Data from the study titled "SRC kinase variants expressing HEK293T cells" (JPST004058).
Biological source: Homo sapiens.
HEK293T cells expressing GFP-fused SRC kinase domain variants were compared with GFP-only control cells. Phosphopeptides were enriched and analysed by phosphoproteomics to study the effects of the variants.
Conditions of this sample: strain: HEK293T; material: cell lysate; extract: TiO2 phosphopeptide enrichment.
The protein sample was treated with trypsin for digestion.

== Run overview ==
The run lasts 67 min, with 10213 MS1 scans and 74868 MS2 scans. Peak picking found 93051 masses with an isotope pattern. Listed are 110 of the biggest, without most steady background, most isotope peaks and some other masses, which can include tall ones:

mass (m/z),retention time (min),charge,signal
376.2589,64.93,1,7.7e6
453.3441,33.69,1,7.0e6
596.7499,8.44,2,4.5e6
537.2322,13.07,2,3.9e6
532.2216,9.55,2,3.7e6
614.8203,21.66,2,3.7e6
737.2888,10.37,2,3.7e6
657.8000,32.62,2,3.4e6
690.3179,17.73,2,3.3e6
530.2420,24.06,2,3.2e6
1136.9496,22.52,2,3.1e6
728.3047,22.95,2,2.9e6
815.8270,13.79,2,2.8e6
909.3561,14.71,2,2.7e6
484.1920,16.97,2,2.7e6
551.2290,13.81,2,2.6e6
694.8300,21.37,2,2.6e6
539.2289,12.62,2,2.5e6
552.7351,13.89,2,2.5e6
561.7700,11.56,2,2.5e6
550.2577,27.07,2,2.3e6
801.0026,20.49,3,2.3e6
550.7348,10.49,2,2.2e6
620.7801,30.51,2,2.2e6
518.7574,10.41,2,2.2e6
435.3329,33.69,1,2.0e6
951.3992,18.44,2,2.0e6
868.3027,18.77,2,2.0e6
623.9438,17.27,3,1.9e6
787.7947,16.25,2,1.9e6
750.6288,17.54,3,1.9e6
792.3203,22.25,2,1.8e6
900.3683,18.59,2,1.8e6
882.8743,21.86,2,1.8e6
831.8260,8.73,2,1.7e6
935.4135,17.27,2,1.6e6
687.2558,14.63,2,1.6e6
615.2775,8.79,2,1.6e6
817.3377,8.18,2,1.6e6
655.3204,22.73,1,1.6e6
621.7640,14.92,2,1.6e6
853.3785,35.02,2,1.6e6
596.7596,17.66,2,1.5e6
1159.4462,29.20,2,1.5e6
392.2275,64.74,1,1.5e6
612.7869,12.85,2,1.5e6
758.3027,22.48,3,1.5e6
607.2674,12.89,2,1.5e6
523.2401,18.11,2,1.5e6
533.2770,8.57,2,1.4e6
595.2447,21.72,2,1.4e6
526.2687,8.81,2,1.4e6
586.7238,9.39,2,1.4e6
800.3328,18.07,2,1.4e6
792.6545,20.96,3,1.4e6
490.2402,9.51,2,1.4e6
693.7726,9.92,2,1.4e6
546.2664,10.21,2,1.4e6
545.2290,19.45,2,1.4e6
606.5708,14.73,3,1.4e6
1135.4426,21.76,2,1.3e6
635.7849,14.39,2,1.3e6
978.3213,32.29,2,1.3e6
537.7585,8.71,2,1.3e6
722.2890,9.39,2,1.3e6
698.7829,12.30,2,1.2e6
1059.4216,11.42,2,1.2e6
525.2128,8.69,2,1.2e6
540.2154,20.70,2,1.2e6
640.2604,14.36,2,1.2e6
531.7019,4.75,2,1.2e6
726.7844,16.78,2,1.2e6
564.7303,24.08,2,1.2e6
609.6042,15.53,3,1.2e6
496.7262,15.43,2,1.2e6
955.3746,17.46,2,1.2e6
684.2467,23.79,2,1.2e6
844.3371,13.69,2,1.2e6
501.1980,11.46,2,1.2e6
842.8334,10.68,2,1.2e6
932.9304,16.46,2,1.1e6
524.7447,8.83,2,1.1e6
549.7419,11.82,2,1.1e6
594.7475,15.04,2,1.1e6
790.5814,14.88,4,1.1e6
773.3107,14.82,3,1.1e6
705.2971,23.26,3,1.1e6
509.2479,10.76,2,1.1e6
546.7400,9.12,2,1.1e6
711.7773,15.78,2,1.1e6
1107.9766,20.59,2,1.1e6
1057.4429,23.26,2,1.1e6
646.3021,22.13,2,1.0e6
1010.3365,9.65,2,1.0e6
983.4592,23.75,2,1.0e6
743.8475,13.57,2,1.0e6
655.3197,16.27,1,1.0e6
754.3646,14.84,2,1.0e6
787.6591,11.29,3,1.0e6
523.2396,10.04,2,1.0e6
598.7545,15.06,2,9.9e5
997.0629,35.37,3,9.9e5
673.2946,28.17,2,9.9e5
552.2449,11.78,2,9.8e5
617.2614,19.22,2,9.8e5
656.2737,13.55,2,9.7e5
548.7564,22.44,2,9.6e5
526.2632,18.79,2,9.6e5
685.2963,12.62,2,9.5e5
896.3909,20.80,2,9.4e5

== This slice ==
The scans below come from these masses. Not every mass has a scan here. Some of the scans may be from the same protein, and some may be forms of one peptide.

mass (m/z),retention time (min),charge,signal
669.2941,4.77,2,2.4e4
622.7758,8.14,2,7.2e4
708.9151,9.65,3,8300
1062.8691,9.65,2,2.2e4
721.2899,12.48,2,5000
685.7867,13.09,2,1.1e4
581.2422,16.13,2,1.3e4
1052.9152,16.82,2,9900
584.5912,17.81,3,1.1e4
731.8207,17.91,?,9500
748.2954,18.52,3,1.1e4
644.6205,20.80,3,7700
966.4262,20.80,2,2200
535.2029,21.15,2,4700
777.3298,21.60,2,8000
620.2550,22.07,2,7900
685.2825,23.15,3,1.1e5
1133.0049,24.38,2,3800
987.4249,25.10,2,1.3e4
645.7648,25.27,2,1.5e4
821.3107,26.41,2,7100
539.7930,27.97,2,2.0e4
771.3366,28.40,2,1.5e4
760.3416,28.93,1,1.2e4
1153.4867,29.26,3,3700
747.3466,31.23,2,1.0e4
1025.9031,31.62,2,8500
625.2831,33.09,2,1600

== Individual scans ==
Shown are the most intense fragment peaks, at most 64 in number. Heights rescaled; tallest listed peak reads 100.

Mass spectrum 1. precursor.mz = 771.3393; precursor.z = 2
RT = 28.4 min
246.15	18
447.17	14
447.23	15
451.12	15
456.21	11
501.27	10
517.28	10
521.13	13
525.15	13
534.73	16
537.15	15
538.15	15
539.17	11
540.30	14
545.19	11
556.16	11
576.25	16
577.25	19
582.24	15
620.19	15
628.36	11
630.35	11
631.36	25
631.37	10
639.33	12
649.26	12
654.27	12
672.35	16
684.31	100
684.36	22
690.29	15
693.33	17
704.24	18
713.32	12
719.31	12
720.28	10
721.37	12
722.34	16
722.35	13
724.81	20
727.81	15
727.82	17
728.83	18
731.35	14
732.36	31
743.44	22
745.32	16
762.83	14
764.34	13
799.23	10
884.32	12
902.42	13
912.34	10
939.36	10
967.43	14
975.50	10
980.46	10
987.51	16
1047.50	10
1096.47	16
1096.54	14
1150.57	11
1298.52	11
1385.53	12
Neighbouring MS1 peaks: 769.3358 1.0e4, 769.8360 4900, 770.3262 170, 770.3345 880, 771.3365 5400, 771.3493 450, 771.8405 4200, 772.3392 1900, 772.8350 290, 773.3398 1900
Marked peaks:
246.15	y2 +AR
517.28	y5 +AAE
630.35	y6 +L
743.44	y7 +L
987.51	y9 +DE
684.31	y11(2+) +HY(ph)
727.82	y12(2+) +S
799.23	b6
719.31	y12-17(2+)
537.15	b4-18
722.35	precursor-98(2+)
762.83	precursor-17(2+)
Shortlist:
- SSHY(ph)DELLAAEAR (70%)
- SS(ph)HYDELLAAEAR (15%)
- S(ph)SHYDELLAAEAR (10%)

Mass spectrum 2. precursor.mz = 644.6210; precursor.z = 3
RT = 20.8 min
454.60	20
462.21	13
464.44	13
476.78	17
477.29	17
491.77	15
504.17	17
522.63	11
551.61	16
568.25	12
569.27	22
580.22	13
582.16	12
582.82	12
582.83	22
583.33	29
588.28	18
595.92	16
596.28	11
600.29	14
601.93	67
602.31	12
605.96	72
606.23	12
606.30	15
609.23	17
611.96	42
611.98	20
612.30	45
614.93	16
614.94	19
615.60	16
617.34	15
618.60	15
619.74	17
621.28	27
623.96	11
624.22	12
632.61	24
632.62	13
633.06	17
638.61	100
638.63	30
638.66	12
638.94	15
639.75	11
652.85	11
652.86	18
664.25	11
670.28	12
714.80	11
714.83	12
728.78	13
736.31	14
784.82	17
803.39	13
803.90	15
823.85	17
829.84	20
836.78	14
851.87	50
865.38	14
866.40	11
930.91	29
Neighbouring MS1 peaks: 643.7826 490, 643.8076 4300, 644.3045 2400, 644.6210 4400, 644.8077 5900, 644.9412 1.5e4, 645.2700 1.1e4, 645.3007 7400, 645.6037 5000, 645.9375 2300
Marked peaks:
476.78	y9(2+)
582.83	y11(2+) +PD
851.87	y15(2+)
568.25	y15(3+)
601.93	y16(3+) +T
930.91	y17(2+) +G
617.34	y12-98(2+)
652.85	y13-98(2+)
784.82	b14-18(2+)
611.96	precursor-98(3+)
638.61	precursor-18(3+)
638.94	precursor-17(3+)
477.29	y9(2+) iso1
Shortlist:
- AGTGY(ph)AS(ph)PDRTHVLAAGK (85%)

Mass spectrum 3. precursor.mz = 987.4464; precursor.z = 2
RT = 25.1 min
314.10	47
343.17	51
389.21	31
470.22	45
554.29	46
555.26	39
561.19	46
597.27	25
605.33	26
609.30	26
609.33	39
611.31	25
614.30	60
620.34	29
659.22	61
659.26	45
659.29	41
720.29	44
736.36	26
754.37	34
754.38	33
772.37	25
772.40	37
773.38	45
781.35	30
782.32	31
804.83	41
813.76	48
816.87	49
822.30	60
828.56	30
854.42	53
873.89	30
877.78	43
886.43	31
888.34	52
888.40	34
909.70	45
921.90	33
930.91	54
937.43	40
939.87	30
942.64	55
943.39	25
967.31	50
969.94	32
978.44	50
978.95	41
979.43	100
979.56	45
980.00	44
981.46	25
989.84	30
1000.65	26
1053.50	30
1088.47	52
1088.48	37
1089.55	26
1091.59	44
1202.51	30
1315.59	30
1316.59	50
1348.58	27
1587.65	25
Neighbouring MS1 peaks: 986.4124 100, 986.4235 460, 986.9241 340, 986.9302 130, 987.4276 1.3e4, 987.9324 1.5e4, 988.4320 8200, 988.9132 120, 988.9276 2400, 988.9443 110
Marked peaks:
389.21	y4
609.30	y6 +GY
772.37	y7 +Y
1088.47	y10 +SND
1315.59	y12 +LN
873.89	y17(2+)
930.91	y19(2+) +GG
343.17	b4
659.29	b8
772.40	b9 +L
886.43	b10 +N
1202.51	b13 +SND
921.90	y19-18(2+)
754.37	b9-18
1348.58	b14-17
978.44	precursor-18(2+)
Shortlist:
- IGGDAGTSLNSNDYGYGGQK (90%)

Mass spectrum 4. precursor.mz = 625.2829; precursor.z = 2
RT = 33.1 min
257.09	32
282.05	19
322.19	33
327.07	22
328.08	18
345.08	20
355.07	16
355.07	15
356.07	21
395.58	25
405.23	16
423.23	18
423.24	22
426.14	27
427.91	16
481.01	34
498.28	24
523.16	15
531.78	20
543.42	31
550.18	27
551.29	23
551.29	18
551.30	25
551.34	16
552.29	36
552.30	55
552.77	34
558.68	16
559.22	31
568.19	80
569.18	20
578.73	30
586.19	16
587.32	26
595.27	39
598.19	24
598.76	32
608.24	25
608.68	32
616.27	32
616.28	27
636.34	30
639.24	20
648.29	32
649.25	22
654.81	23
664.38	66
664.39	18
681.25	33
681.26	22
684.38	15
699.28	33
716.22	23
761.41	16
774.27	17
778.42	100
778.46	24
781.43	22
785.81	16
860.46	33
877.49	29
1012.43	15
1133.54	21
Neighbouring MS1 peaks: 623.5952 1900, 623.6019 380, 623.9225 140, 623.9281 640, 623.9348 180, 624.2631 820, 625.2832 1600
Marked peaks:
322.19	y2 +FR
551.29	y4 +QT
664.38	y5 +I
778.42	y6 +N
877.49	y7 +V
586.19	b4
699.28	b5 +I
405.23	y3-18
761.41	y6-17
355.07	b2-18
681.26	b5-18
345.08	a2
616.28	precursor-18(2+)
Shortlist:
- EY(ph)VNIQTFR (99%)

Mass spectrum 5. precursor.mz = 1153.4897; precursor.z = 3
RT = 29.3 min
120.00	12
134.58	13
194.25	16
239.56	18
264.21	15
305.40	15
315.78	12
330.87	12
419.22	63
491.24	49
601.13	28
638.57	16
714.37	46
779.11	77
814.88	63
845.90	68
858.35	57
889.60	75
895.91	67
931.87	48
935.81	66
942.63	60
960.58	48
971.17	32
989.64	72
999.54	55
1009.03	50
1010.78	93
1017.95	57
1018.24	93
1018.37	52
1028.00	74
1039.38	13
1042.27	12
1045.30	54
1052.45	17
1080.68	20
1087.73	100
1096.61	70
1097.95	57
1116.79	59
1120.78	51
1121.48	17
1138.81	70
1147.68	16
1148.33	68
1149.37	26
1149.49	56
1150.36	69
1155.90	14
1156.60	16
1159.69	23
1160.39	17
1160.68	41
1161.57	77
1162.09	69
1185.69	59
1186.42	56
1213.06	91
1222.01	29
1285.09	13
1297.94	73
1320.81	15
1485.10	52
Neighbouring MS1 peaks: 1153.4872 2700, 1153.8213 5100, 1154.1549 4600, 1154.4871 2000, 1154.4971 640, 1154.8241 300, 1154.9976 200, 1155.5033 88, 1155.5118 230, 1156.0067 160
Marked peaks: -
Shortlist: no peptide assigned

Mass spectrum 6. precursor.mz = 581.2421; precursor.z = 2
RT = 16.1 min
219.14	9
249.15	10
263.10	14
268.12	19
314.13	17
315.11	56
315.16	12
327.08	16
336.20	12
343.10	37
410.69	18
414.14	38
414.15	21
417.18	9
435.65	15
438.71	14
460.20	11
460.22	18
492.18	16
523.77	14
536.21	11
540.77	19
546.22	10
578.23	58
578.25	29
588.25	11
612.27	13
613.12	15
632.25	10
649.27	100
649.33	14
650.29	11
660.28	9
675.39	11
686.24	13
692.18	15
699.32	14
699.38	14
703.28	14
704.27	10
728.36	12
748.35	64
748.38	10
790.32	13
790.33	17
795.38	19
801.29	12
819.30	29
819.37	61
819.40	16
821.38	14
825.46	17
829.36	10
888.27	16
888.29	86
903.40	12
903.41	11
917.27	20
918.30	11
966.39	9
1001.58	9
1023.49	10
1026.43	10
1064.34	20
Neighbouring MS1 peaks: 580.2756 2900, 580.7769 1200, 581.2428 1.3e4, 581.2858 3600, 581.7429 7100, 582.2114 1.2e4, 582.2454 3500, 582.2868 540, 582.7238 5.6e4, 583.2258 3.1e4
Marked peaks:
578.23	y4
649.27	y5 +A
748.35	y6 +V
819.37	y7 +A
343.10	b2 +Y(ph)V
414.14	b3 +A
632.25	y5-17
315.11	a2
Shortlist:
- Y(ph)VAVAC(cam)QDR (99%)

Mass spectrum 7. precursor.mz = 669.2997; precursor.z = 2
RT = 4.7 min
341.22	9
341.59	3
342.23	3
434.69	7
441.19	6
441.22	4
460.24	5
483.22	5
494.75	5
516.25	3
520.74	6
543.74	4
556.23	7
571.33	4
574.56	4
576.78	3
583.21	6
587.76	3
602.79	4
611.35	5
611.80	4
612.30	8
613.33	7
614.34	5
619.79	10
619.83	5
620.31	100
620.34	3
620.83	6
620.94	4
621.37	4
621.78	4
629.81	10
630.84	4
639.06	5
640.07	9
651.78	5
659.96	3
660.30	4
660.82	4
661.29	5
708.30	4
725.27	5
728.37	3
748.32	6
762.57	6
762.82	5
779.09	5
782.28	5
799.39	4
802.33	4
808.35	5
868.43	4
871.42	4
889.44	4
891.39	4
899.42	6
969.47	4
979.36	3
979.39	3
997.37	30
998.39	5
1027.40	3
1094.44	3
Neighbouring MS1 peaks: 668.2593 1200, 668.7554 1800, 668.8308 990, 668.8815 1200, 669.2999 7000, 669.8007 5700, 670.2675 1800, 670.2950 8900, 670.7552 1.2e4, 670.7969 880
Marked peaks:
341.22	y3 +PPK
613.33	y6 +GSQ
728.37	y7 +D
799.39	y8 +A
725.27	b6
782.28	b7 +G
997.37	b9 +SQ
1094.44	b10 +P
868.43	y9-98
441.22	b4-98
979.36	b9-18
620.31	precursor-98(2+)
660.30	precursor-18(2+)
Shortlist:
- RQSS(ph)ADGSQPPK (70%)
- RQS(ph)SADGSQPPK (30%)

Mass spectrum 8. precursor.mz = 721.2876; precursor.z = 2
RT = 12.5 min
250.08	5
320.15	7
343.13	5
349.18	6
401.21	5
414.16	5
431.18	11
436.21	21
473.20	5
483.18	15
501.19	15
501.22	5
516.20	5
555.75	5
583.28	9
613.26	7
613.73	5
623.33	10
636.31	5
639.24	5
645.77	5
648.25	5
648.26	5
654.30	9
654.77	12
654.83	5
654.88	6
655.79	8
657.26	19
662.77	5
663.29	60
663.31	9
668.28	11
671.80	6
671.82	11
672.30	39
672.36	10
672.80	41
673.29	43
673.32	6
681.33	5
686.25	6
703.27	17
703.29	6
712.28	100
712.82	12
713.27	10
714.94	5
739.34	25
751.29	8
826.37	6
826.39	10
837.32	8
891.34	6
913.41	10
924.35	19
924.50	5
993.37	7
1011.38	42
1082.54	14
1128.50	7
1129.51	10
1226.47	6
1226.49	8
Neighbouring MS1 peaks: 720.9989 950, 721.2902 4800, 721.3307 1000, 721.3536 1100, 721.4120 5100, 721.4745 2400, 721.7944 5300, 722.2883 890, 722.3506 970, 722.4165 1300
Marked peaks:
349.18	y3 +SSR
436.21	y4 +S
583.28	y5 +F
837.32	y7 +SS(ph)
924.35	y8 +S
1011.38	y9 +S
1226.47	y12 +SGA
613.73	y12(2+)
657.26	y13(2+) +S
431.18	b5
739.34	y7-98
826.37	y8-98
913.41	y9-98
993.37	y9-18
1128.50	y12-98
648.25	y13-18(2+)
343.13	b4-17
414.16	b5-17
501.19	b6-17
672.30	precursor-98(2+)
712.28	precursor-18(2+)
672.80	precursor-98(2+) iso1
Shortlist:
- QSSGASSSS(ph)FSSSR (55%)
- QSSGASSS(ph)SFSSSR (40%)

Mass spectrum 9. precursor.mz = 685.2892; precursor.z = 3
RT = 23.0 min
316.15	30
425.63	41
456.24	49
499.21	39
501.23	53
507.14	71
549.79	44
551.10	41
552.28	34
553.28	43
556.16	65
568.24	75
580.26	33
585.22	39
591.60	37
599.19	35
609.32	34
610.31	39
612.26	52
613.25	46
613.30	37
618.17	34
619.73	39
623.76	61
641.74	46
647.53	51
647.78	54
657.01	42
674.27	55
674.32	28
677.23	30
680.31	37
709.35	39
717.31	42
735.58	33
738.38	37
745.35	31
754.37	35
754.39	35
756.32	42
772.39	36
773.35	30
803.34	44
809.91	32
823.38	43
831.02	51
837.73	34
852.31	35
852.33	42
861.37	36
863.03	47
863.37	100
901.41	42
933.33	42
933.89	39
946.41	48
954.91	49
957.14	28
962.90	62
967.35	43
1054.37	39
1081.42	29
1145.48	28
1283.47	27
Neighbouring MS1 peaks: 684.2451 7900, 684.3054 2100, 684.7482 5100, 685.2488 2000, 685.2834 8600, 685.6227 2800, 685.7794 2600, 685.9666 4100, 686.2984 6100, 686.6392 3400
Marked peaks:
552.28	y5
852.33	y7 +Y(ph)G
967.35	y8 +D
641.74	y11(2+) +NSN
772.39	b9
754.37	b9-18
Shortlist:
- IGGDAGTSLNSNDY(ph)GYGGQK (55%)

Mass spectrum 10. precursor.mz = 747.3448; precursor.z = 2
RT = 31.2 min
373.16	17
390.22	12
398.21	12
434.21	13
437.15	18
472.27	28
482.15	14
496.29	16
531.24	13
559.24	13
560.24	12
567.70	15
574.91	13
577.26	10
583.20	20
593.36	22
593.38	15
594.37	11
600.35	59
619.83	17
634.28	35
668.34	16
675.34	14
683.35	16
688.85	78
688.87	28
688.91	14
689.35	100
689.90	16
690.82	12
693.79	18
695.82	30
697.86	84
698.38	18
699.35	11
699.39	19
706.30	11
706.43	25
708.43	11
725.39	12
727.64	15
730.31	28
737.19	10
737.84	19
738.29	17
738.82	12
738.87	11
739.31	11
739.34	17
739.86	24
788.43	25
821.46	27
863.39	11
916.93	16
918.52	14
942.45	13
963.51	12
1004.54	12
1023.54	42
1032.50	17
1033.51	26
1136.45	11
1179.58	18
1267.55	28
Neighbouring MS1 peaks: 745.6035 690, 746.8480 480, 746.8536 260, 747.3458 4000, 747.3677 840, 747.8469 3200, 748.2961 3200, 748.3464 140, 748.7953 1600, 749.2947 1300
Marked peaks:
496.29	y4
593.36	y5 +P
706.43	y6 +I
821.46	y7 +D
1023.54	y9 +SD
738.82	precursor-17(2+)
Shortlist:
- NLY(ph)SDDIPHALR (80%)
- NLYS(ph)DDIPHALR (10%)

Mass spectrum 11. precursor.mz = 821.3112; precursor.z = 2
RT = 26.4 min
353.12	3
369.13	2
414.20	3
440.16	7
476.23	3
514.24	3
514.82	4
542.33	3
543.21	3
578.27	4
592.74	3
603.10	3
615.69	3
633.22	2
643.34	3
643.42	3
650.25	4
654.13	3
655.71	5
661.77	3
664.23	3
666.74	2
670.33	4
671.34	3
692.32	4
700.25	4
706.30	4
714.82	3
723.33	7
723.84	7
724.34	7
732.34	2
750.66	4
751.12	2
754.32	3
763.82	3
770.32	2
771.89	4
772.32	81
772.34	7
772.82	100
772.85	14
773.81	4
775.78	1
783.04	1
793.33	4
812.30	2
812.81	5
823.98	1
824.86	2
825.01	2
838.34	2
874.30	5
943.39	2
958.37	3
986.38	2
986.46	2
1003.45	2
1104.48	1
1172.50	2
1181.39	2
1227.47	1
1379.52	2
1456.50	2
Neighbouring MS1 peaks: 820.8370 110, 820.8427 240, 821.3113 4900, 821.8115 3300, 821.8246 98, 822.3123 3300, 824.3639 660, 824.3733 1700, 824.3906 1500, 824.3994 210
Marked peaks:
706.30	y5
986.38	y7 +IS(ph)
1456.50	y11
440.16	b4
1003.45	y8-98
1104.48	y9-98
592.74	y9-18(2+)
671.34	b7-98
838.34	b8-98
772.32	precursor-98(2+)
812.30	precursor-18(2+)
812.81	precursor-17(2+)
772.82	precursor-98(2+) iso1
Shortlist:
- KGSS(ph)TDIS(ph)EDWEK (55%)
- KGS(ph)STDIS(ph)EDWEK (35%)

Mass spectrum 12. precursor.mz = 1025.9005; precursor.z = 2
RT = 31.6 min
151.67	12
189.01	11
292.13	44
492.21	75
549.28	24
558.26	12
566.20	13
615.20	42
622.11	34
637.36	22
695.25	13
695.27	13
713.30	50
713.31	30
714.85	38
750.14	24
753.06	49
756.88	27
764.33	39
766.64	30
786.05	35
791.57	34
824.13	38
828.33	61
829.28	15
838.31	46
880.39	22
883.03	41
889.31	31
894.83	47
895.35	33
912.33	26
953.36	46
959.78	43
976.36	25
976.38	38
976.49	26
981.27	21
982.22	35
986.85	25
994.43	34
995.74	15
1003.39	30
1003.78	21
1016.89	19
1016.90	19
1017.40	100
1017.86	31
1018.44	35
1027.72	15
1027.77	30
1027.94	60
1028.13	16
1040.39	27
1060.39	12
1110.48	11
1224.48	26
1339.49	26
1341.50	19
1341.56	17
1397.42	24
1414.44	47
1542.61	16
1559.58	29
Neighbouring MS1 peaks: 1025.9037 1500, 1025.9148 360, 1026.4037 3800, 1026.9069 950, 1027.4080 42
Marked peaks:
637.36	y5
880.39	y6 +Y(ph)
994.43	y7 +N
1224.48	y9 +DD
1339.49	y10 +D
1559.58	y12 +GY
894.83	y14(2+) +ND
976.36	y15(2+) +Y
492.21	b4
1414.44	b11
695.27	b6-17
1397.42	b11-17
1016.90	precursor-18(2+)
1017.40	precursor-17(2+)
Shortlist:
- VYNDGYDDDNY(ph)DYIVK (95%)

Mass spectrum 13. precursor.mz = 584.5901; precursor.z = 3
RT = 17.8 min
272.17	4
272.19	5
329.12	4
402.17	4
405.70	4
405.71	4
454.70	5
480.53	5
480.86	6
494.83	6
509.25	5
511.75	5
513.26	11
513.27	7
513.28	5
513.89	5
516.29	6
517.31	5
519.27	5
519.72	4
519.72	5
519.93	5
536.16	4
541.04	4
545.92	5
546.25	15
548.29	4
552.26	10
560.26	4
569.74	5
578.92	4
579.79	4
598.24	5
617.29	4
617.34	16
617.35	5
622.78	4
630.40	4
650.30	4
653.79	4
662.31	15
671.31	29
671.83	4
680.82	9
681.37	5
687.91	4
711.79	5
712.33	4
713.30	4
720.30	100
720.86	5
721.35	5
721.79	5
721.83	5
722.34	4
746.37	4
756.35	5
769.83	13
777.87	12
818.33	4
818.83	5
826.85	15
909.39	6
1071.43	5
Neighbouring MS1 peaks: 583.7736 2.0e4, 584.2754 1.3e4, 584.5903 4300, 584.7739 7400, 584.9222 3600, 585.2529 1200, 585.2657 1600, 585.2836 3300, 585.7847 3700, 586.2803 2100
Marked peaks:
516.29	y4
617.34	y5 +T
746.37	y6 +E
454.70	b8-98(2+)
569.74	b10-98(2+)
Shortlist:
- TRLS(ph)TAS(ph)EETVQNR (25%)
- TRLST(ph)AS(ph)EETVQNR (10%)
- T(ph)RLSTAS(ph)EETVQNR (10%)

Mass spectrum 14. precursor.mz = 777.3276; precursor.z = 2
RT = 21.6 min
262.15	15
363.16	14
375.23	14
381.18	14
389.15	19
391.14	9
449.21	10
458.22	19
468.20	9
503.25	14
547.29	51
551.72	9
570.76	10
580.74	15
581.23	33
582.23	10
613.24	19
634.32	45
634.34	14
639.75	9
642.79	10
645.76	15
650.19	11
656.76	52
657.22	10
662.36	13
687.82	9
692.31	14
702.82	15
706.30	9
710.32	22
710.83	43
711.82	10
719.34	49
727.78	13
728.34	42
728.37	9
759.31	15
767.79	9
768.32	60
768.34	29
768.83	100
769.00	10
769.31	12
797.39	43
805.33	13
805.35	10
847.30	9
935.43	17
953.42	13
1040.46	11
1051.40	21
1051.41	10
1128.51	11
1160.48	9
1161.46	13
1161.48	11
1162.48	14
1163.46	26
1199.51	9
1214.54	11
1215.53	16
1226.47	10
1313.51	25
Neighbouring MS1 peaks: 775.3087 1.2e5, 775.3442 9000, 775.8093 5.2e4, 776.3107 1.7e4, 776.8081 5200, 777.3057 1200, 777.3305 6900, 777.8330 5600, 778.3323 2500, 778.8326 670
Marked peaks:
262.15	y2 +SR
547.29	y5 +GDI
634.32	y6 +S
797.39	y7 +Y
1051.41	y9 +S(ph)S
613.24	y11(2+) +SS
656.76	y12(2+) +S
503.25	b5
953.42	y9-98
1040.46	y10-98
1214.54	y12-98
728.34	precursor-98(2+)
768.32	precursor-18(2+)
768.83	precursor-17(2+)
Shortlist:
- QLSSSS(ph)SYSGDISR (55%)
- QLSSSSS(ph)YSGDISR (40%)

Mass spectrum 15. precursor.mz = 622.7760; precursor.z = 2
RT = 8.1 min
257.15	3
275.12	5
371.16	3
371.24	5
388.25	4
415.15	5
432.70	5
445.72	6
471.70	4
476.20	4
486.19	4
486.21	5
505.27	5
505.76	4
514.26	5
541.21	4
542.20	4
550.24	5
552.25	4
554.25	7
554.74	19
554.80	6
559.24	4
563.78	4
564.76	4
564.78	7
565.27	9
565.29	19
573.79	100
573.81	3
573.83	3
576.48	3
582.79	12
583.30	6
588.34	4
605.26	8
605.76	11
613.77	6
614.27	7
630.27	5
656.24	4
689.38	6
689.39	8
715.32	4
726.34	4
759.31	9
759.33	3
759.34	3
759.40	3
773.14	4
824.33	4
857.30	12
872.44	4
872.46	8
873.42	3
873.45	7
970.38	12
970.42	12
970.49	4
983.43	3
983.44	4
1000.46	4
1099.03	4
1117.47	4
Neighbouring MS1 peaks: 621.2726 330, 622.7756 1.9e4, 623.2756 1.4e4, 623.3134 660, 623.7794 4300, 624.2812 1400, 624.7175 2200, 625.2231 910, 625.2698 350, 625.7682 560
Marked peaks:
388.25	y3 +LQK
588.34	y5 +AE
689.38	y6 +T
970.42	y8 +NS(ph)
554.25	y9(2+) +H
275.12	b2 +HH
857.30	b7
970.38	b8 +L
872.46	y8-98
371.16	b3-18
559.24	b5-98
630.27	b6-98
759.31	b7-98
1000.46	b9-98
541.21	b9-17(2+)
573.79	precursor-98(2+)
613.77	precursor-18(2+)
614.27	precursor-17(2+)
Shortlist:
- HHNS(ph)TAELQK (70%)
- HHNST(ph)AELQK (30%)

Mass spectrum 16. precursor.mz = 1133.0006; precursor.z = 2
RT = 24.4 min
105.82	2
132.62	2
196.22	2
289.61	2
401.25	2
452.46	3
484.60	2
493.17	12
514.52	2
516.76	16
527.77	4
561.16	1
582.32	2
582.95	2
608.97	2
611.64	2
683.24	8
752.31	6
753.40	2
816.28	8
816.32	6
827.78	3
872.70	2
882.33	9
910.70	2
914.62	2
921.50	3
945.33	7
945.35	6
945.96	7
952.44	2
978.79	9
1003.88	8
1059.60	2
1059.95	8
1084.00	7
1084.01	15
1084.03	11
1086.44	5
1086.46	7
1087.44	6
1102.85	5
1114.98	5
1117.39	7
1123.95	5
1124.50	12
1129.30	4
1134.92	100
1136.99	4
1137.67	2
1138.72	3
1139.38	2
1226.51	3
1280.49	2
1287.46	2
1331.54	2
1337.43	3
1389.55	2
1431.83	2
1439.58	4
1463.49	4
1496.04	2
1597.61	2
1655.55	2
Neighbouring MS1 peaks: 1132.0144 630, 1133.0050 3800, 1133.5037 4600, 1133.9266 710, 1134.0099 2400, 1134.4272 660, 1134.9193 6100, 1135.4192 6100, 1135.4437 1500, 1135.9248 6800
Marked peaks:
1597.61	y12
952.44	b8
1439.58	b11 +Y(ph)ED
1059.95	b17(2+)
1084.01	precursor-98(2+)
1124.50	precursor-17(2+)
Shortlist:
- QPLTVEHM(ox)Y(ph)EDISQDHVK (45%)
- QPLTVEHM(ox)YEDIS(ph)QDHVK (10%)

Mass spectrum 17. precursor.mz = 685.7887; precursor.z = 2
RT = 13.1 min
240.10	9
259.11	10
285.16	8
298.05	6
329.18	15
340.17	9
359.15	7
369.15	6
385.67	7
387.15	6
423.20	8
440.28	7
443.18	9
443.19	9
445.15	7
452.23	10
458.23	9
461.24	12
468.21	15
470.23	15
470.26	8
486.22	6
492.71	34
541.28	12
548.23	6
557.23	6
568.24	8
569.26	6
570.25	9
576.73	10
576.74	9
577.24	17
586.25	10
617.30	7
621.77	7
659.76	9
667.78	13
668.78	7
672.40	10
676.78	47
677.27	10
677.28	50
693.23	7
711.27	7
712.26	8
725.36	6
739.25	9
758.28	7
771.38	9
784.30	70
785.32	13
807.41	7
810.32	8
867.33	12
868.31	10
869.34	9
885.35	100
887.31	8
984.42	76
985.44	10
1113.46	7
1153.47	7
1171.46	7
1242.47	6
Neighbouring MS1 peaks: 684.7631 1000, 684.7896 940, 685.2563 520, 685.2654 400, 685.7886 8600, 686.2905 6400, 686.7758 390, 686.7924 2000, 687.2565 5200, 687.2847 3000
Marked peaks: -
Shortlist: no reliable match

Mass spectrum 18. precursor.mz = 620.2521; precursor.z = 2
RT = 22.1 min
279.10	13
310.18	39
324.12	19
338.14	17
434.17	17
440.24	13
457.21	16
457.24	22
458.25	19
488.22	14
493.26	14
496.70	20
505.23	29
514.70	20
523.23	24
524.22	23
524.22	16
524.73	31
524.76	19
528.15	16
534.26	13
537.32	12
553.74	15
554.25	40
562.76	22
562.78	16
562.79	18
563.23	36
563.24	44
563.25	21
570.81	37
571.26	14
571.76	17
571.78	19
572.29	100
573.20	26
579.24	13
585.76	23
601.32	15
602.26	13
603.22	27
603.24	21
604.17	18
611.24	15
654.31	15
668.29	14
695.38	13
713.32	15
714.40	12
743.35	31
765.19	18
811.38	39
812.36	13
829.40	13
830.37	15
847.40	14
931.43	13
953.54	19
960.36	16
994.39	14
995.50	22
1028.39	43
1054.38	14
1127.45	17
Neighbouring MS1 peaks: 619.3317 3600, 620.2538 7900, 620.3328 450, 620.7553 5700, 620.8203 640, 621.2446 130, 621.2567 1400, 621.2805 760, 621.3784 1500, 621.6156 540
Marked peaks:
310.18	y2 +YK
457.24	y3 +F
1028.39	y8
514.70	y8(2+)
563.23	y9(2+) +P
571.26	precursor-98(2+)
611.24	precursor-18(2+)
Shortlist:
- NPTS(ph)SSEFYK (35%)
- NPTSS(ph)SEFYK (35%)
- NPTSSS(ph)EFYK (15%)
- NPT(ph)SSSEFYK (5%)

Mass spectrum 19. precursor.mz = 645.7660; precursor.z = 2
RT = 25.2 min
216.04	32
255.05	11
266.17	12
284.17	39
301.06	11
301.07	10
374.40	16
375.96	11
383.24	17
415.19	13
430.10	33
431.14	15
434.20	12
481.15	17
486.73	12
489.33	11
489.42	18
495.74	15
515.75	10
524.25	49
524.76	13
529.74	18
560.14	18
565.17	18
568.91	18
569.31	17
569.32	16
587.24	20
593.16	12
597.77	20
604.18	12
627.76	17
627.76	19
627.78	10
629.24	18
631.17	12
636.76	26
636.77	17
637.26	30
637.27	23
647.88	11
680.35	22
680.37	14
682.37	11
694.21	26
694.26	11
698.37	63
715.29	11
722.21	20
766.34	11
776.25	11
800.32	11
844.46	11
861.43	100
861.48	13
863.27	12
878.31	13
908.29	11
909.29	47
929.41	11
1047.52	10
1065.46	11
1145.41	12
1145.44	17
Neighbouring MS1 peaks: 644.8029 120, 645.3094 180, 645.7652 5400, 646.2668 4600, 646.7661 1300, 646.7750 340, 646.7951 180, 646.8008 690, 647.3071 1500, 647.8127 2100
Marked peaks: -
Shortlist: no confident match

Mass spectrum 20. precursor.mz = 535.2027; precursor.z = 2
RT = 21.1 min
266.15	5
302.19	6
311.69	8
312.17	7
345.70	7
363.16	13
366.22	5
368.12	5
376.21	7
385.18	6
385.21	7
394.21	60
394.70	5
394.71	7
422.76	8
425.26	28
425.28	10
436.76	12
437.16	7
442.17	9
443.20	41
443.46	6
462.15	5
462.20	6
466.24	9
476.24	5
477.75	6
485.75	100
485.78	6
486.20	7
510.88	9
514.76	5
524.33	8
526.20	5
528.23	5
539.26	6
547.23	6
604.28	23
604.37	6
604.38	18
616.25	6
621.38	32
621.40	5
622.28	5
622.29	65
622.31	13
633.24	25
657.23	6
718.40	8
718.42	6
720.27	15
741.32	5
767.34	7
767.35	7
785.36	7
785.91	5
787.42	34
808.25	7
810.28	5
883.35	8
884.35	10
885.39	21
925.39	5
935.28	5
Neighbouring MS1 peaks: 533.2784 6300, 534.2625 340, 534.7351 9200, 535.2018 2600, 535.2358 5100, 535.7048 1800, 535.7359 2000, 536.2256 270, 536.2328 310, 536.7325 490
Marked peaks:
466.24	y4
633.24	y5 +S(ph)
720.27	y6 +S
883.35	y7 +Y
442.17	y7(2+)
437.16	b4
808.25	b7 +S(ph)FG
622.29	y6-98
785.36	y7-98
526.20	precursor-18(2+)
Shortlist:
- DAYSS(ph)FGSR (90%)
- DAYSSFGS(ph)R (5%)

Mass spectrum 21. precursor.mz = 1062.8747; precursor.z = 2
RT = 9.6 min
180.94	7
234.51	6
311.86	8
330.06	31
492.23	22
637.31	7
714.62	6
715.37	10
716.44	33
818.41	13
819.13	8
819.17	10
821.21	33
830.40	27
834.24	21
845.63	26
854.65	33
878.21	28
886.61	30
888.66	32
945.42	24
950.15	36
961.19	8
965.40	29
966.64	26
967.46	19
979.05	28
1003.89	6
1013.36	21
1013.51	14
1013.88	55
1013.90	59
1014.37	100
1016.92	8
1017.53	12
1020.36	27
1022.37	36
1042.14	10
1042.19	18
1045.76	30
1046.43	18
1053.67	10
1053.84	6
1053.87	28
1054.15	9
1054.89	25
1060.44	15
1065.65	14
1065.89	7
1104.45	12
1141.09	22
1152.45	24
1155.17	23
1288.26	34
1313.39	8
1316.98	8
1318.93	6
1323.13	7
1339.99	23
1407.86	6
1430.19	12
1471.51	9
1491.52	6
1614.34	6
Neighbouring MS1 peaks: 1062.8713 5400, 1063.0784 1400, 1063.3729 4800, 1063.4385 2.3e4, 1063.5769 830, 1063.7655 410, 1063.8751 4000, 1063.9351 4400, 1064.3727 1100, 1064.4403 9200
Marked peaks:
715.37	y6
830.40	y7 +D
945.42	y8 +D
1060.44	y9 +D
821.21	b6
1013.88	precursor-98(2+)
1053.87	precursor-18(2+)
1014.37	precursor-98(2+) iso1
Shortlist:
- KQDS(ph)S(ph)DEDDDDDEAPKR (90%)

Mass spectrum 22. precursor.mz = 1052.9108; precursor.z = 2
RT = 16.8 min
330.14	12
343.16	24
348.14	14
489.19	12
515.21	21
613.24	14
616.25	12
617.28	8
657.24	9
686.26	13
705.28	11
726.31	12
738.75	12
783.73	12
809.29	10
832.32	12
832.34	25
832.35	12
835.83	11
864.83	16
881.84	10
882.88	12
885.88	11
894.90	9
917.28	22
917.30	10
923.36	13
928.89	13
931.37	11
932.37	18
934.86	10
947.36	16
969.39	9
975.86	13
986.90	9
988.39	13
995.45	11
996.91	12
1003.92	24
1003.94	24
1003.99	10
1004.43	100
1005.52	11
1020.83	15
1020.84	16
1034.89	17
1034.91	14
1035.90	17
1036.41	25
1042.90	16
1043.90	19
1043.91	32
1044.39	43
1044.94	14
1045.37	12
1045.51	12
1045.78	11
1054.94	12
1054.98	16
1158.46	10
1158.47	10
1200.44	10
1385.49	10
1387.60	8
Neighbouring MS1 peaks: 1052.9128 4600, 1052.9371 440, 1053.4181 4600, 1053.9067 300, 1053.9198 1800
Marked peaks:
832.34	y7
947.36	y8 +D
705.28	b7
1158.46	b10 +PIY(ph)
686.26	y6-18
1003.92	precursor-98(2+)
1043.90	precursor-18(2+)
1044.39	precursor-17(2+)
Shortlist:
- QVM(ox)ADSGPIY(ph)DQTY(ph)AGGR (25%)
- QVM(ox)ADS(ph)GPIYDQTY(ph)AGGR (15%)

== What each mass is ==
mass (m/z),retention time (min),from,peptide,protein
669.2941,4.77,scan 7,RQSS(ph)ADGSQPPK (site uncertain),RBBP5
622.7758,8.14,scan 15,HHNS(ph)TAELQK (site uncertain),ABCC1
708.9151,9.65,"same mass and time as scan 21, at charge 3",KQDS(ph)S(ph)DEDDDDDEAPKR,CHD2
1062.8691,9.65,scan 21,KQDS(ph)S(ph)DEDDDDDEAPKR,CHD2
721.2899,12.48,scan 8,QSSGASSSS(ph)FSSSR (site uncertain),DDX3X
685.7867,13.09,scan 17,unknown,-
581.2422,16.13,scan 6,Y(ph)VAVAC(cam)QDR,WDR62
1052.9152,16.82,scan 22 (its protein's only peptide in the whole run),QVM(ox)ADSGPIY(ph)DQTY(ph)AGGR (only a guess),"THBS2, if the peptide is right (rests on one peptide)"
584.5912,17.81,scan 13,TRLS(ph)TAS(ph)EETVQNR (only a guess),"WDR62, if the peptide is right"
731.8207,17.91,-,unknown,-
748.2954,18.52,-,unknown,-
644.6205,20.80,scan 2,AGTGY(ph)AS(ph)PDRTHVLAAGK,WDR62
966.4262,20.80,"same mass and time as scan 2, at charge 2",AGTGY(ph)AS(ph)PDRTHVLAAGK,WDR62
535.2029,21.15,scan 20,DAYSS(ph)FGSR (site uncertain),DDX3X (or a close relative)
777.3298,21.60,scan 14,QLSSSS(ph)SYSGDISR (site uncertain),ABCC1
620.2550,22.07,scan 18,NPTS(ph)SSEFYK (site uncertain),AMOT
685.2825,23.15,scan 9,IGGDAGTSLNSNDY(ph)GYGGQK (uncertain),"FUBP1, if the peptide is right"
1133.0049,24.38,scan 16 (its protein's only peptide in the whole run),QPLTVEHM(ox)Y(ph)EDISQDHVK (only a guess),"ATG3, if the peptide is right (rests on one peptide)"
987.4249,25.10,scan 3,IGGDAGTSLNSNDYGYGGQK,FUBP1
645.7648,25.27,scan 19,unknown,-
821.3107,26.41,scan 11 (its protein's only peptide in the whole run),KGSS(ph)TDIS(ph)EDWEK (site uncertain),BSDC1 (rests on one peptide)
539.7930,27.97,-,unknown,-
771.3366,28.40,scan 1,SSHY(ph)DELLAAEAR (site uncertain),SND1
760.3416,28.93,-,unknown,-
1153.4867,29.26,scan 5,unknown,-
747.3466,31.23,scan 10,NLY(ph)SDDIPHALR (site uncertain),EIF3E
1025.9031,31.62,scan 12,VYNDGYDDDNY(ph)DYIVK,DYRK1A
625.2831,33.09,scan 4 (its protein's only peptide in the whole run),EY(ph)VNIQTFR,OCRL (rests on one peptide)

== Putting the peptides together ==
- Scans 2 and 6: 2 peptides of WD repeat-containing protein 62 (WDR62, O43379). These scans cover residues 642-650 and 1138-1155 of its 1518 residues. Scan 13 may belong here too.
- Scans 8 and 20: 2 peptides of ATP-dependent RNA helicase DDX3X (DDX3X, O00571). These scans cover residues 67-75 and 604-617 of its 662 residues. 1 of the peptides could also come from a close relative.
- Scans 14 and 15: 2 peptides of Multidrug resistance-associated protein 1 (ABCC1, P33527). These scans cover residues 913-936 of its 1531 residues.